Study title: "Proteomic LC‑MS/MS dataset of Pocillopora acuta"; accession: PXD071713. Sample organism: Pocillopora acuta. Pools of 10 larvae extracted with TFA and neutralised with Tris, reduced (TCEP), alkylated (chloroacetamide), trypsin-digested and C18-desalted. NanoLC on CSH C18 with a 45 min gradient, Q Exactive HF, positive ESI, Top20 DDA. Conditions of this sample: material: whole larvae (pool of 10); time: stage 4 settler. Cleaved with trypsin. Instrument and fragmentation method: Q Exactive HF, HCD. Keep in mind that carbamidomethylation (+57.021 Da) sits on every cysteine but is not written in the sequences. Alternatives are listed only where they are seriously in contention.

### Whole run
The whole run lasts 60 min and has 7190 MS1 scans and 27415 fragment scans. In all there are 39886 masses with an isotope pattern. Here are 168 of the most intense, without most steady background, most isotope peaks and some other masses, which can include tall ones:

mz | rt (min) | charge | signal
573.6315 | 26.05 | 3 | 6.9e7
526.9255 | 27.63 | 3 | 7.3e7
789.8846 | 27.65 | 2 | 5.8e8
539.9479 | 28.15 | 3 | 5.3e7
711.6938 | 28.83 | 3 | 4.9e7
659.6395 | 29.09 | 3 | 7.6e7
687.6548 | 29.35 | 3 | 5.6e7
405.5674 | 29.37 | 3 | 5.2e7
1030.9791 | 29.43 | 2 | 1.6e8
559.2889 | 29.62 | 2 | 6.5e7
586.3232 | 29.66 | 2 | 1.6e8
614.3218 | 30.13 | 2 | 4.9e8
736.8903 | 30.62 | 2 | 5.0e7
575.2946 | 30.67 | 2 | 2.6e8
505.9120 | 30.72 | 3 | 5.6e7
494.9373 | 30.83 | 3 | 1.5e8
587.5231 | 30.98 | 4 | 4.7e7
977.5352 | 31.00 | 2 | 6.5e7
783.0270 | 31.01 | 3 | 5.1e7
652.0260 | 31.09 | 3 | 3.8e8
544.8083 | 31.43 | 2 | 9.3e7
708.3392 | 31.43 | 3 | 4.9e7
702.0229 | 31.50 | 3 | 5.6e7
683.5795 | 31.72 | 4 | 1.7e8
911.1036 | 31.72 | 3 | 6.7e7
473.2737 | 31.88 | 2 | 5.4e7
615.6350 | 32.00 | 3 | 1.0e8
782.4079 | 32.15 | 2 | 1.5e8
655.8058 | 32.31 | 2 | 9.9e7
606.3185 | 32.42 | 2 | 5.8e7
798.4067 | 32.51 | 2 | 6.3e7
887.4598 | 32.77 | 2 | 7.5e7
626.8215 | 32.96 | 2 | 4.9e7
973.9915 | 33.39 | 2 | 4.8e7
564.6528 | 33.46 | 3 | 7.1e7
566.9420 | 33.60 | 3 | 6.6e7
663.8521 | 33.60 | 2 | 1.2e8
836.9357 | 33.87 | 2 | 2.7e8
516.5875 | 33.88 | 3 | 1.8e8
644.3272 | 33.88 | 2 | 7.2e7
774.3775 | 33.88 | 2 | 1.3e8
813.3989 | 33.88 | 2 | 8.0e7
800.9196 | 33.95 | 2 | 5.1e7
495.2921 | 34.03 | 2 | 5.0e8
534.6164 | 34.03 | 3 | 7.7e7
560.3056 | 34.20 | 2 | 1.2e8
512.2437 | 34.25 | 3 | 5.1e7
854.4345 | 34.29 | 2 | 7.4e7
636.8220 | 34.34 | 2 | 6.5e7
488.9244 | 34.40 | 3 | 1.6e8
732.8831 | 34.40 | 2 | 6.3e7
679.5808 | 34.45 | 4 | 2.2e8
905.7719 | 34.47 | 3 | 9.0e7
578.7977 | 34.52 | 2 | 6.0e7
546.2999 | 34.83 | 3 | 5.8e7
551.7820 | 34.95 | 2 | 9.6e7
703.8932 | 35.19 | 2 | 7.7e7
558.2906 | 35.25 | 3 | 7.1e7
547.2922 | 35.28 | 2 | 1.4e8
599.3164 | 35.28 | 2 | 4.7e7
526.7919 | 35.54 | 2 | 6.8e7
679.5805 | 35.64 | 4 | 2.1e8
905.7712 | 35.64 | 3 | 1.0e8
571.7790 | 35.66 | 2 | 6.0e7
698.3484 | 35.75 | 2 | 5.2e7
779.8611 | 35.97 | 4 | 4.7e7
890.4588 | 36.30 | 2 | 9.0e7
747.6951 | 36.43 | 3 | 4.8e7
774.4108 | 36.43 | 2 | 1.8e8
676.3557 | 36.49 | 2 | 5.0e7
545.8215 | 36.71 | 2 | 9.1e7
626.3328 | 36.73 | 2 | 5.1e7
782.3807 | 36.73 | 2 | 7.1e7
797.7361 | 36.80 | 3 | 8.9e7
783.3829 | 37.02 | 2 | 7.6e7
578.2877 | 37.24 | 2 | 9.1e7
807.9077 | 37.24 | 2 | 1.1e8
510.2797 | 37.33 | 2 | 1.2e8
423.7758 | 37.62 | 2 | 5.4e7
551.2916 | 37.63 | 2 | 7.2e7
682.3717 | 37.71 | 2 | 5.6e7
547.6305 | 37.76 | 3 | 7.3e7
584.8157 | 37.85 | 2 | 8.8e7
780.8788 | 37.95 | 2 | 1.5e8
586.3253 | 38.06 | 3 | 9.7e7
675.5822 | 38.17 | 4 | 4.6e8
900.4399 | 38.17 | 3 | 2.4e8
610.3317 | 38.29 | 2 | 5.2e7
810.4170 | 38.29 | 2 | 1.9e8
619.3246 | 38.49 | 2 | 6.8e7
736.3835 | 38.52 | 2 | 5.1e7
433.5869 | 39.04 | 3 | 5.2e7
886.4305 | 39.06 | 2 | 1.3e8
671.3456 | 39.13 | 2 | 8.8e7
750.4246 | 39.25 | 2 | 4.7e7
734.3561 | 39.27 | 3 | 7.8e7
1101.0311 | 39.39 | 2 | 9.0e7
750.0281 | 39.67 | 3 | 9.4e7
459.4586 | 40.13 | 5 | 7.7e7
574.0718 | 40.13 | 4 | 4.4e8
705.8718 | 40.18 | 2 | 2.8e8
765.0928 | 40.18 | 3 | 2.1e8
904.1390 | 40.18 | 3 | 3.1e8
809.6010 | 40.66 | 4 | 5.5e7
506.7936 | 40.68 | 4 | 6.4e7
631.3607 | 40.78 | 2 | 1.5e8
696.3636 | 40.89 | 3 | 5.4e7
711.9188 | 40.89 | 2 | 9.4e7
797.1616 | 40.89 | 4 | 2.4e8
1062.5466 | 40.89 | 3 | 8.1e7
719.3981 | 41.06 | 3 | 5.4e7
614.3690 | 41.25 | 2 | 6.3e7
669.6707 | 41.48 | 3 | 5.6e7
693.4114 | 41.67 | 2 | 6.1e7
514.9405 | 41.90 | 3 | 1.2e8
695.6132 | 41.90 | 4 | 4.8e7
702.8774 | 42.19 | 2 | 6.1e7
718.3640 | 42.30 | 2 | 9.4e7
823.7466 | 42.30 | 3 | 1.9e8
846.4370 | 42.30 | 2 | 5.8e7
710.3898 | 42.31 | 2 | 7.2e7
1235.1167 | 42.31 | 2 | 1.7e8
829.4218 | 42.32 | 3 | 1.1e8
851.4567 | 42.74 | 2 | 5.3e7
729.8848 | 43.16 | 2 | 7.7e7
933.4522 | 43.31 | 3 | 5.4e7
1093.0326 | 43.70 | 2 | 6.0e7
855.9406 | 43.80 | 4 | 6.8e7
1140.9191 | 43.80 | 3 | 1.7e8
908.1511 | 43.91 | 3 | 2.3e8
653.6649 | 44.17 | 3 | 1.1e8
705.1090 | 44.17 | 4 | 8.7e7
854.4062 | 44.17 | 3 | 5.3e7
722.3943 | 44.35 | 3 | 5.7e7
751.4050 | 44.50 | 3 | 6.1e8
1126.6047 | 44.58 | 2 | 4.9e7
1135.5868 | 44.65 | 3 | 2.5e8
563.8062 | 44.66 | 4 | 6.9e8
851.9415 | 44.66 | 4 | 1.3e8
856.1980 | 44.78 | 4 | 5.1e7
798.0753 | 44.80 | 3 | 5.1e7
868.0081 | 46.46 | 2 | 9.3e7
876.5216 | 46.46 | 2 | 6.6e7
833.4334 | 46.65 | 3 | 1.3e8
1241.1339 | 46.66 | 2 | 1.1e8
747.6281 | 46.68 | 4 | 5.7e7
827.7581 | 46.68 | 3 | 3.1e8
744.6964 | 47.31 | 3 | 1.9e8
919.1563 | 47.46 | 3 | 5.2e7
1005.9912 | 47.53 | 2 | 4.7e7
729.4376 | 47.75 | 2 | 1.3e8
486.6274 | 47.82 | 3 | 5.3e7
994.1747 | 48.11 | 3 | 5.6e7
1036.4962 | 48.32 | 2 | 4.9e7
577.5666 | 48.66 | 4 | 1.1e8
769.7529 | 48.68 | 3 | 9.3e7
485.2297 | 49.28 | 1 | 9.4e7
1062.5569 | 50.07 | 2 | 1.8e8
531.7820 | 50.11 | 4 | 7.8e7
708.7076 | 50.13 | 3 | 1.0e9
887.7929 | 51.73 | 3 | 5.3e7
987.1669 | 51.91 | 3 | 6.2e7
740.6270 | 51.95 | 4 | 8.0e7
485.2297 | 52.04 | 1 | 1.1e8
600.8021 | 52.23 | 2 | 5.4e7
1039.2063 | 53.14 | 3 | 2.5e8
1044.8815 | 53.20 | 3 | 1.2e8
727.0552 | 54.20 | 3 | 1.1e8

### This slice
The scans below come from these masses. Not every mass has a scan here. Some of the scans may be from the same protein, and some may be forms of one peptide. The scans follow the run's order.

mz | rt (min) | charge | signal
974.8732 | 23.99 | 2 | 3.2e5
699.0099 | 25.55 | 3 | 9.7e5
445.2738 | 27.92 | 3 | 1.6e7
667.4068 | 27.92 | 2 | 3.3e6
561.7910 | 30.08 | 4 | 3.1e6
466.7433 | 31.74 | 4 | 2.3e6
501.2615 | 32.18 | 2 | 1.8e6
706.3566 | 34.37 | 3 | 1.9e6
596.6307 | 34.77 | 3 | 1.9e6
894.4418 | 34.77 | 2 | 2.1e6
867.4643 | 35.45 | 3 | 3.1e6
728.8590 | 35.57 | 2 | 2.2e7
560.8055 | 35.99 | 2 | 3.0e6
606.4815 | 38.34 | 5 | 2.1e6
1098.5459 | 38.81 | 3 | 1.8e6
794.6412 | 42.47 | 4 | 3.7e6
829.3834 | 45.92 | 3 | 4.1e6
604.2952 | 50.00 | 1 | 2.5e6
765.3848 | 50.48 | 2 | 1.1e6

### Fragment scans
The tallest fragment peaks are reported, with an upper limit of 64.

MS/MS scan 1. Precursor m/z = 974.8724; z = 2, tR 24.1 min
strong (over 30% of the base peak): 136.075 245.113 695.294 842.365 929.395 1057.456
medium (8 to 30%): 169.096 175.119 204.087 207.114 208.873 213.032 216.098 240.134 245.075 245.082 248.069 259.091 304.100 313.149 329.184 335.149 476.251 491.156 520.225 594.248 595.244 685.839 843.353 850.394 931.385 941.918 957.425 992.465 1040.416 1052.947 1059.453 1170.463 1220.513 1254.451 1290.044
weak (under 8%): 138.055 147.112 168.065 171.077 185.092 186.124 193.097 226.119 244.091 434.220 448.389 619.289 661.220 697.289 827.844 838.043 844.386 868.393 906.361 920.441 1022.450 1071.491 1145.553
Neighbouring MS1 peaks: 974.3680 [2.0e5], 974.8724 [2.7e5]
Top candidate: unknown

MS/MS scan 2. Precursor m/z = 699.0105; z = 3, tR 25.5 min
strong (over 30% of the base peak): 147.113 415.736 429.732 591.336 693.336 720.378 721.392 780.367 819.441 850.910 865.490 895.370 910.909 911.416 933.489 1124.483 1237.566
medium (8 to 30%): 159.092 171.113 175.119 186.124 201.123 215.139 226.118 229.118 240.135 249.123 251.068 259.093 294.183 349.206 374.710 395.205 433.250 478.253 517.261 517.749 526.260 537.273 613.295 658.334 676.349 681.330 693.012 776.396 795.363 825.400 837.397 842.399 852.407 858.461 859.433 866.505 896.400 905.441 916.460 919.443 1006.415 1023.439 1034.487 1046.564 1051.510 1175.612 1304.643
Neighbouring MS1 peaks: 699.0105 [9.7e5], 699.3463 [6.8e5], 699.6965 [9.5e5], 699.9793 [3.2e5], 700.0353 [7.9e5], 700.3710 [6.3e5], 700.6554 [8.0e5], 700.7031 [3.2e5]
Top candidate: ASVHGLVGHLTQDNEDQFK (secure, 99%)
Protein: a variant or close relative of Protein disulfide-isomerase (pdam_00000763, A0A3M6TV91, Pocillopora damicornis)
Ion assignments: y1 +K 147.113, y2 +F 294.183, y4 +DQ 537.273, y6 +NE 780.367, y7 +D 895.370, y8 +Q 1023.439, y9 +T 1124.483, y10 +L 1237.566, y15++ 850.910, y16++ +H 919.443, y16+++ 613.295, b4 395.205, b8 721.392, b9 +H 858.461, b9++ 429.732, b13++ 658.334, b16++ +NED 837.397, y8-NH3 1006.415, y15-NH3++ 842.399, b3-H2O 240.135, p-H2O+++ 693.012, p-NH3+++ 693.336
Likely co-fragmented peptide: QKHTQAVEELNVELETTK (3+, m/z 699.70): y3 349.206, y4 478.253, y5 591.336, y6 720.378, y7 819.441, y8 933.489, y9 1046.564, b9 1051.510, y10 1175.612

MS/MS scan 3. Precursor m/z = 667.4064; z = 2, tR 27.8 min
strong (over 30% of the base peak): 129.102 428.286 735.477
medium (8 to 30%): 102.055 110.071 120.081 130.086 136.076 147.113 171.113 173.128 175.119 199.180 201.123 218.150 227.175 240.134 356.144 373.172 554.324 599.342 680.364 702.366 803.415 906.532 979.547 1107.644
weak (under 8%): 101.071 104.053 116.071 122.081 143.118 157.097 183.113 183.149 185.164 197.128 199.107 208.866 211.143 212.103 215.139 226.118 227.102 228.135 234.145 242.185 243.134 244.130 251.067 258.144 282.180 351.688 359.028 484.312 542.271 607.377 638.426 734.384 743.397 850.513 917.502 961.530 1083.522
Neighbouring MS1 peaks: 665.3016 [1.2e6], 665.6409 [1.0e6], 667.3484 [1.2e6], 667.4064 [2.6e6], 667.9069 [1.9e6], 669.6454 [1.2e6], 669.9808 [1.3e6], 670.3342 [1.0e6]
Top candidate: LIKEDPPIPLAK (secure, 99%)
Protein: Protein disulfide-isomerase (pdam_00000763, A0A3M6TV91, Pocillopora damicornis)
Ion assignments: y1 +K 147.113, y2 +A 218.150, y4 +PL 428.286, y6 +PI 638.426, y7 +P 735.477, y8 +D 850.513, y9 +E 979.547, y10 +K 1107.644, y10++ 554.324, b2 +LI 227.175, b4 +KE 484.312, b5 +D 599.342, b8 +PPI 906.532, y1-H2O 129.102, y1-NH3 130.086, y2-NH3 201.123, y9-H2O 961.530, a2 199.180, PI-CO internal 183.149, PI internal 211.143, KE-H2O internal 240.134, IK internal 242.185, KE internal 258.144, PLA internal 282.180, KED internal 373.172, imm(E) 102.055

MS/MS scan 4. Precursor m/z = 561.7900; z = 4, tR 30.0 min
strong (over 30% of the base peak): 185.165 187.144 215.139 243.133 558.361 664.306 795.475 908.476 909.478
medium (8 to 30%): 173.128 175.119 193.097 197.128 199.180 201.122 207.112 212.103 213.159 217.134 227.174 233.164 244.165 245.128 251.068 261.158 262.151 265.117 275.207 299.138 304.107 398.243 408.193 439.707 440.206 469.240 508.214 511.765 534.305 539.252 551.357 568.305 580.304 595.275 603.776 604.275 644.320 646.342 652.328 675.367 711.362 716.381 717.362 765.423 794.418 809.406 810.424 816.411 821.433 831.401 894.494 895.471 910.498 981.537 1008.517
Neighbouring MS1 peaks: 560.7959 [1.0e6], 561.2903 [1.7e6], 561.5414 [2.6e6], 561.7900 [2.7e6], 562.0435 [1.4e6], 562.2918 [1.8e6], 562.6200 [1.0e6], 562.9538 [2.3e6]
Top candidate: LEPNKEVFTGM[Oxidation]ADPFYIKK at M+1 (secure, 99%)
Protein: Protein disulfide-isomerase (pdam_00000763, A0A3M6TV91, Pocillopora damicornis)
Ion assignments: y2 +KK 275.207, y4 +YI 551.357, y6 +PF 795.475, y6++ 398.243, y7 +D 910.498, y8 +A 981.537, y12++ 717.362, y14++ +EV 831.401, y15++ +K 895.471, b2 +LE 243.133, b6 711.362, b7 +V 810.424, a2 215.139, PFY internal 408.193, EPNK internal 469.240, PNKEV internal 568.305

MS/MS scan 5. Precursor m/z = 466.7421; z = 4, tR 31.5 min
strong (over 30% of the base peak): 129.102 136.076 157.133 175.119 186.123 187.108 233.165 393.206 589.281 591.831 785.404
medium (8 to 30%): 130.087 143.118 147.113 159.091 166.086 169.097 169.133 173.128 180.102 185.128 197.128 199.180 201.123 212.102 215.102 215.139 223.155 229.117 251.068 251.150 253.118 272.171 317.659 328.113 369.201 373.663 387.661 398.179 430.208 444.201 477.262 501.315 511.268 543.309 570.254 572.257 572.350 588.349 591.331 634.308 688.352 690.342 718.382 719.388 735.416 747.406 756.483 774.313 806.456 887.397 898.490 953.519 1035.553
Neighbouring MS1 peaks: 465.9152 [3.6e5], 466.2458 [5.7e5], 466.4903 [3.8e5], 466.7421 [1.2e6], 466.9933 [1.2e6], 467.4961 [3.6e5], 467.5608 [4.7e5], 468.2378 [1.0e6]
Top candidate: ALM[Oxidation]PNWVHLPVGYHGR at M+1 (favoured, 70%) or ALMPNW[Oxidation]VHLPVGYHGR at M+1 (outside chance, 15%) or ALMP[Oxidation]NWVHLPVGYHGR at M+1 (outside chance, 5%)
The doubt is over which residue is modified.
Protein: Fumarylacetoacetase (pdam_00018187, A0A3M6TUD9, Pocillopora damicornis)
Ion assignments under the best match: y1 +R 175.119, y3 +HG 369.201, y5 +GY 589.281, y6 +V 688.352, y7 +P 785.404, y7++ 393.206, y8 +L 898.490, y9 +H 1035.553, y13+++ 511.268, b2 +AL 185.128, y5-NH3 572.257, a2 157.133, PNW internal 398.179, PNWVH internal 634.308, imm(Y) 136.076, imm(W) 159.091

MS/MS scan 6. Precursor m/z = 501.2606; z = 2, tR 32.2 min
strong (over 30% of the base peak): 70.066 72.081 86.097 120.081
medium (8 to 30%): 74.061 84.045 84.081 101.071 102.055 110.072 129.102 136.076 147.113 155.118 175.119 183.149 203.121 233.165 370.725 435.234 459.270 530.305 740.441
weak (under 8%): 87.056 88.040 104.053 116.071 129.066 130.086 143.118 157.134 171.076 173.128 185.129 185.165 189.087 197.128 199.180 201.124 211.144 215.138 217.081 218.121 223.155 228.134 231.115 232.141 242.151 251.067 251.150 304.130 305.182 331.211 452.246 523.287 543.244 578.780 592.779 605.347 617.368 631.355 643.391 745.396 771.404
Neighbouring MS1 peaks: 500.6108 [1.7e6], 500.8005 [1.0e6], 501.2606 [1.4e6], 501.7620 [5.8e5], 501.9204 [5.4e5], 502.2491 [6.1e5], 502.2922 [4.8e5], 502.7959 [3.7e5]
Top candidate: VMTFAFASK (secure, 99%)
Protein: Protein disulfide-isomerase (pdam_00000763, A0A3M6TV91, Pocillopora damicornis)
Ion assignments: y1 +K 147.113, y3 +AS 305.182, y4 +F 452.246, y5 +A 523.287, y7 +TF 771.404, b2 +VM 231.115, y1-H2O 129.102, y1-NH3 130.086, a2 203.121, imm(V) 72.081, imm(T) 74.061, imm(K-NH3) 84.081, imm(M) 104.053, imm(F) 120.081

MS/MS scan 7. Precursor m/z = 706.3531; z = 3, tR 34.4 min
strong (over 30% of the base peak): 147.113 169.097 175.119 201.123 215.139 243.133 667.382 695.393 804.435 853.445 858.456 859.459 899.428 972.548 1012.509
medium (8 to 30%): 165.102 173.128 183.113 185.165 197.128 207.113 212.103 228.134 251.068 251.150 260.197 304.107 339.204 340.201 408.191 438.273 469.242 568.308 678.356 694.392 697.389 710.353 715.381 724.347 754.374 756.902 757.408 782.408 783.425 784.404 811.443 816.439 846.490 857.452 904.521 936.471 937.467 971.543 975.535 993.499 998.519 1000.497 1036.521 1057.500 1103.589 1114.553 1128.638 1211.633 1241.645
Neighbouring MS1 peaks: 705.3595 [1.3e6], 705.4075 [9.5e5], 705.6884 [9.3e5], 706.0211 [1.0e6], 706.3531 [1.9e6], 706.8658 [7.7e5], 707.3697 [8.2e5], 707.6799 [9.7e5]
Top candidate: LEPNKEVFTGM[Oxidation]ADPFYIK at M+2 (uncertain, 55%) or LEPN[Deamidated]KEVFTGM[Oxidation]ADPFYIK at M+1 (outside chance, 30%)
The 1 Da shift has two readings: isotope or deamidation.
Protein: Protein disulfide-isomerase (pdam_00000763, A0A3M6TV91, Pocillopora damicornis)
Ion assignments under the best match: y1 +K 147.113, y2 +I 260.197, y5 +PFY 667.382, y6 +D 782.408, y7 +A 853.445, y9 +GM[Oxidation] 1057.500, b2 +LE 243.133, y9-CH4SO 993.499, a2 215.139, PFY internal 408.191, EPNK internal 469.242, PNKEV internal 568.308, PNKEVF internal 715.381

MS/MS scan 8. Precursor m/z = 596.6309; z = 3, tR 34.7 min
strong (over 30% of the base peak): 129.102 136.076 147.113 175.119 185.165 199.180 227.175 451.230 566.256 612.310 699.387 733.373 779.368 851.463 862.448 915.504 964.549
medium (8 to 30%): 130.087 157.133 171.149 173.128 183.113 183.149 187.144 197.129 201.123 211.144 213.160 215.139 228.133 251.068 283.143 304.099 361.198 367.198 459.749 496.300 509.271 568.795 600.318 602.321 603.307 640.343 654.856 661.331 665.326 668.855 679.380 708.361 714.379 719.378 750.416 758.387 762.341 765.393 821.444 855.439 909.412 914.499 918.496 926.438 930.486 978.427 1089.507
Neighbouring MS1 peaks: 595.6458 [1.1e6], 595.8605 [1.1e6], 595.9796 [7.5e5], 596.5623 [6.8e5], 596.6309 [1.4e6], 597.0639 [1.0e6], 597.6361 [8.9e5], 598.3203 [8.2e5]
Top candidate: KPLCTVYFNVDFER (secure, 99%)
Protein: Protein disulfide-isomerase (pdam_00000763, A0A3M6TV91, Pocillopora damicornis)
Ion assignments: y1 +R 175.119, y3 +FE 451.230, y4 +D 566.256, y5 +V 665.326, y6 +N 779.368, y7 +F 926.438, y8 +Y 1089.507, b5 600.318, b6 +V 699.387, b7 +Y 862.448, y6-NH3 762.341, y7-NH3 909.412, b10-NH3++ 603.307, imm(Y) 136.076

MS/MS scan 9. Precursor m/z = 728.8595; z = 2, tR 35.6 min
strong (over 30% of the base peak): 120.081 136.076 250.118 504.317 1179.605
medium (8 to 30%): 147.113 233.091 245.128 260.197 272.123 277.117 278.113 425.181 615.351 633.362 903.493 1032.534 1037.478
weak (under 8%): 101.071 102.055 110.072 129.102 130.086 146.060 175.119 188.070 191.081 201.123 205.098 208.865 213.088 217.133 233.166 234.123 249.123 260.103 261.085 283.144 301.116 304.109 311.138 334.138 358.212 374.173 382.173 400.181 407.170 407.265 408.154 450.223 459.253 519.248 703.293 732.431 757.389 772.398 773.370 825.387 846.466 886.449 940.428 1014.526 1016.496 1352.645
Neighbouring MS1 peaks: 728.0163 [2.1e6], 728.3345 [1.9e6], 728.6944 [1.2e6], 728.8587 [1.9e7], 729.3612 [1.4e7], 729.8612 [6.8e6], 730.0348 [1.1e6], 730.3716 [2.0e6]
Top candidate: NYFEGNVEPFIK (secure, 99%)
Protein: Protein disulfide-isomerase (pdam_00000763, A0A3M6TV91, Pocillopora damicornis)
Ion assignments: y1 +K 147.113, y2 +I 260.197, y3 +F 407.265, y4 +P 504.317, y5 +E 633.362, y6 +V 732.431, y7 +N 846.466, y8 +G 903.493, y9 +E 1032.534, y10 +F 1179.605, b2 +NY 278.113, b3 +F 425.181, y1-H2O 129.102, y1-NH3 130.086, y5-H2O 615.351, y9-H2O 1014.526, b2-H2O 260.103, b2-NH3 261.085, b3-H2O 407.170, b3-NH3 408.154, a2 250.118, PF-CO internal 217.133, PF internal 245.128, FE-CO internal 249.123, FE internal 277.117, YF-CO internal 283.144, EGN internal 301.116, YF internal 311.138, FEG internal 334.138, PFI internal 358.212, EPF internal 374.173, EGNV internal 400.181, imm(E) 102.055, imm(F) 120.081, imm(Y) 136.076

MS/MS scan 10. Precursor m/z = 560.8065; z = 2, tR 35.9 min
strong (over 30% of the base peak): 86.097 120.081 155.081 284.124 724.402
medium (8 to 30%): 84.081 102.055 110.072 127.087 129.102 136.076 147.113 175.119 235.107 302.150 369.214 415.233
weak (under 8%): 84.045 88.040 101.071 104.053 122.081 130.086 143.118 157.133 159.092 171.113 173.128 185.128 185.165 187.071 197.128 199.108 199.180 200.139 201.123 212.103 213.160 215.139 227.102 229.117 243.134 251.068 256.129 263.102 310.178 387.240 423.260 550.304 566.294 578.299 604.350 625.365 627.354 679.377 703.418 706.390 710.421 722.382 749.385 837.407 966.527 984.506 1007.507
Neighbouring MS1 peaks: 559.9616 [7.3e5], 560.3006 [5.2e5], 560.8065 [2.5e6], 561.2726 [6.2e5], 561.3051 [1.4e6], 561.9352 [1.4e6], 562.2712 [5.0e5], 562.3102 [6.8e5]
Top candidate: GPEIPGFLYK (secure, 99%)
Protein: Uncharacterized protein (PMEA_00012660, A0AAU9WUT3, Pocillopora meandrina)
Ion assignments: y1 +K 147.113, y2 +Y 310.178, y3 +L 423.260, y5 +GF 627.354, y6 +P 724.402, y8 +EI 966.527, b2 +GP 155.081, b3 +E 284.124, y1-H2O 129.102, y1-NH3 130.086, a2 127.087, a3 256.129, PE-CO internal 199.108, EI-CO internal 215.139, PE internal 227.102, EI internal 243.134, PGF internal 302.150, IPGF internal 415.233, PGFLY internal 578.299, imm(E-H2O) 84.045, imm(K-NH3) 84.081, imm(L/I) 86.097, imm(E) 102.055, imm(F) 120.081, imm(Y) 136.076

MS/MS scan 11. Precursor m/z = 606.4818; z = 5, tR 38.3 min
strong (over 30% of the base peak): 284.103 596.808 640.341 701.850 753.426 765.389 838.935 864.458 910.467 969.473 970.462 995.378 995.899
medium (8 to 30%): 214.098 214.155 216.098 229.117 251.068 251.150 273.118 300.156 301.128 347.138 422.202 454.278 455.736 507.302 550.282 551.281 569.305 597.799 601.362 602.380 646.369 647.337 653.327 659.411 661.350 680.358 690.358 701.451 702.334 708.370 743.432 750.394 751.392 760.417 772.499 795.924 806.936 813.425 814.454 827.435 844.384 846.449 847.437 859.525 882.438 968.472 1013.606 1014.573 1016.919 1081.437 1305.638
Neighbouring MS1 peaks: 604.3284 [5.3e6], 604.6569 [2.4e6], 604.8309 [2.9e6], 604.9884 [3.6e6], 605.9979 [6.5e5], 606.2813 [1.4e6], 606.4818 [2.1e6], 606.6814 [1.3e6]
Top candidate: TANEMRDDYYFAHTTSEEILADLGHK at M+1 (uncertain, 60%)
Protein: Protein disulfide-isomerase (pdam_00000763, A0A3M6TV91, Pocillopora damicornis), if the peptide is right
Ion assignments: y4 454.278, y5 +D 569.305, y6 +A 640.341, y7 +L 753.426, b17++ 1016.919, b18++ +E 1081.437, y11-NH3++ 597.799

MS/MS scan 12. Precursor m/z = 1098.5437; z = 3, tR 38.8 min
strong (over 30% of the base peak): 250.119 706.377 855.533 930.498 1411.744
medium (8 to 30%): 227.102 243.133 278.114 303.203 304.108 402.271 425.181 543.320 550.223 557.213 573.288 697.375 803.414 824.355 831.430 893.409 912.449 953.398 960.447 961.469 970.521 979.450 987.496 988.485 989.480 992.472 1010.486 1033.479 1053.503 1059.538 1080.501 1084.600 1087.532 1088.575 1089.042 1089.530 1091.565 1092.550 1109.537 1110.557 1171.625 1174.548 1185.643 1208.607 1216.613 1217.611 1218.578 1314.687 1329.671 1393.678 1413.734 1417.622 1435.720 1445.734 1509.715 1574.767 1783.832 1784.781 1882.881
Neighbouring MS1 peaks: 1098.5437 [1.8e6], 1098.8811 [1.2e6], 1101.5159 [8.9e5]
Top candidate: NYFEGNVEPFIKSEEVPETNDGPVTVVVGK (probable, 90%)
Protein: Protein disulfide-isomerase (pdam_00000763, A0A3M6TV91, Pocillopora damicornis)
Ion assignments: y3 +VGK 303.203, y4 +V 402.271, y9 855.533, y11 +ND 1084.600, y12 +T 1185.643, y13 +E 1314.687, y14 +P 1411.744, y14++ 706.377, b2 +NY 278.114, b3 +F 425.181, b7 824.355, b8 +E 953.398, b15 1783.832, b16 +V 1882.881, y14-H2O++ 697.375, a2 250.119, p-H2O+++ 1092.550

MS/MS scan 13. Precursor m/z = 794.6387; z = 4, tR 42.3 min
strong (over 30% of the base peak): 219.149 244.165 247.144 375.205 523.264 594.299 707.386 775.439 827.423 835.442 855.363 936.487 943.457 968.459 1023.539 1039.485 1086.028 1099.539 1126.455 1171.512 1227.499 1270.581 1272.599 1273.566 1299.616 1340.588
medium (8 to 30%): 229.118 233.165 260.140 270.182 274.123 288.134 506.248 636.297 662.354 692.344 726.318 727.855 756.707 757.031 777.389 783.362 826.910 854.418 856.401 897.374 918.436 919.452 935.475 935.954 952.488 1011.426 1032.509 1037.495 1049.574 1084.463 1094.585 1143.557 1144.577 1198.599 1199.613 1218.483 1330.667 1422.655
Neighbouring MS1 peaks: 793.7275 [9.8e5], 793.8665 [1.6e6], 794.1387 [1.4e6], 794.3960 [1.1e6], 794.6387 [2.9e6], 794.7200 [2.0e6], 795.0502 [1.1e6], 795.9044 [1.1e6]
Top candidate: KLDTFGLSSDNDEVVVAIVSDDGMKYPMK at M+2 (probable, 85%)
Protein: Protein disulfide-isomerase (pdam_00000763, A0A3M6TV91, Pocillopora damicornis)
Ion assignments: y3 +PMK 375.205, y7 854.418, y9 +DD 1084.463, y10 +S 1171.512, y11 +V 1270.581, y12++ +I 692.344, y13++ +A 727.855, y14++ +V 777.389, y15++ +V 826.910, b6 662.354, b7 +L 775.439, b13 1422.655, b18++ 952.488

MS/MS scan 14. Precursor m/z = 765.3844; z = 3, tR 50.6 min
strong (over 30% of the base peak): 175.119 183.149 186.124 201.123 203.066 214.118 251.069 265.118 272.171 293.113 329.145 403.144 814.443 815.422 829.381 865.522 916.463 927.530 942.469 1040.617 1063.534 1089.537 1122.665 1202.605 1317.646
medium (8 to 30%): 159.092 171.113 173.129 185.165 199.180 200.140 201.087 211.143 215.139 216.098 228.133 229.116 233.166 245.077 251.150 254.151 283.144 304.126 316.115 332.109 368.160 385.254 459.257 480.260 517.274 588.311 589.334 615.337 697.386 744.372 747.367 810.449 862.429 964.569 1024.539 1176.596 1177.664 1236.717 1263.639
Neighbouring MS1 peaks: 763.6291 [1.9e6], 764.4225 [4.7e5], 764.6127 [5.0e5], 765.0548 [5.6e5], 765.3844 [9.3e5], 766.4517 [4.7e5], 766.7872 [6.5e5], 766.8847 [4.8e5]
Top candidate: IGFYVSSFQSIFTAEGVFHR at M+2 (favoured, 70%) or IGFYVSSFQ[Deamidated]SIFTAEGVFHR at M+1 (outside chance, 15%)
The 1 Da shift has two readings: isotope or deamidation.
Protein: Uncharacterized protein (PMEA_00012660, A0AAU9WUT3, Pocillopora meandrina)
Ion assignments under the best match: y1 +R 175.119, y5 615.337, y6 +E 744.372, y7 +A 815.422, y8 +T 916.463, y9 +F 1063.534, y11 +SI 1263.639, b2 +IG 171.113

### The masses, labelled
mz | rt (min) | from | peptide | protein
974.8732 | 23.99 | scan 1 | unlabelled | -
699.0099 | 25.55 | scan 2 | ASVHGLVGHLTQDNEDQFK | a variant or close relative of Protein disulfide-isomerase (A0A3M6TV91)
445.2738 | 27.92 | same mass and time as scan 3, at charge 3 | LIKEDPPIPLAK | Protein disulfide-isomerase (A0A3M6TV91)
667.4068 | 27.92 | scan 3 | LIKEDPPIPLAK | Protein disulfide-isomerase (A0A3M6TV91)
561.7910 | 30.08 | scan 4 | LEPNKEVFTGM[Oxidation]ADPFYIKK at M+1 | Protein disulfide-isomerase (A0A3M6TV91)
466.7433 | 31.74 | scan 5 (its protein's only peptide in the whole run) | ALM[Oxidation]PNWVHLPVGYHGR at M+1 (site uncertain) | Fumarylacetoacetase (A0A3M6TUD9) (rests on one peptide)
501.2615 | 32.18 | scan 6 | VMTFAFASK | Protein disulfide-isomerase (A0A3M6TV91)
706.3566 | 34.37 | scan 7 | LEPNKEVFTGM[Oxidation]ADPFYIK at M+2 (uncertain) | Protein disulfide-isomerase (A0A3M6TV91)
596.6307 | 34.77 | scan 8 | KPLCTVYFNVDFER | Protein disulfide-isomerase (A0A3M6TV91)
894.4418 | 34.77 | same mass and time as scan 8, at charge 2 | KPLCTVYFNVDFER | Protein disulfide-isomerase (A0A3M6TV91)
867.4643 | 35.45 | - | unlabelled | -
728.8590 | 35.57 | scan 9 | NYFEGNVEPFIK | Protein disulfide-isomerase (A0A3M6TV91)
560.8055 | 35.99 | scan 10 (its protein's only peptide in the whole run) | GPEIPGFLYK | Uncharacterized protein (A0AAU9WUT3) (rests on one peptide)
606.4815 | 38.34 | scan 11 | TANEMRDDYYFAHTTSEEILADLGHK at M+1 (uncertain) | Protein disulfide-isomerase (A0A3M6TV91), if the peptide is right
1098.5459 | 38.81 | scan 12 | NYFEGNVEPFIKSEEVPETNDGPVTVVVGK | Protein disulfide-isomerase (A0A3M6TV91)
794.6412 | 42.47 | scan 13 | KLDTFGLSSDNDEVVVAIVSDDGMKYPMK at M+2 | Protein disulfide-isomerase (A0A3M6TV91)
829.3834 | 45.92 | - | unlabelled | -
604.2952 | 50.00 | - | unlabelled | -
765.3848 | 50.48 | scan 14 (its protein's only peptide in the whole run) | IGFYVSSFQSIFTAEGVFHR at M+2 (uncertain) | Uncharacterized protein (A0AAU9WUT3) (rests on one peptide)

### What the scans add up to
- Scans 2, 3, 4, 6, 7, 8, 9, 12 and 13: 9 peptides of Protein disulfide-isomerase (pdam_00000763, A0A3M6TV91, Pocillopora damicornis) or of its close relatives. Scan 11 may belong here too.
- Scans 10 and 14: 2 peptides of Uncharacterized protein (PMEA_00012660, A0AAU9WUT3, Pocillopora meandrina). These scans cover residues 208-227 and 427-436 of its 496 residues.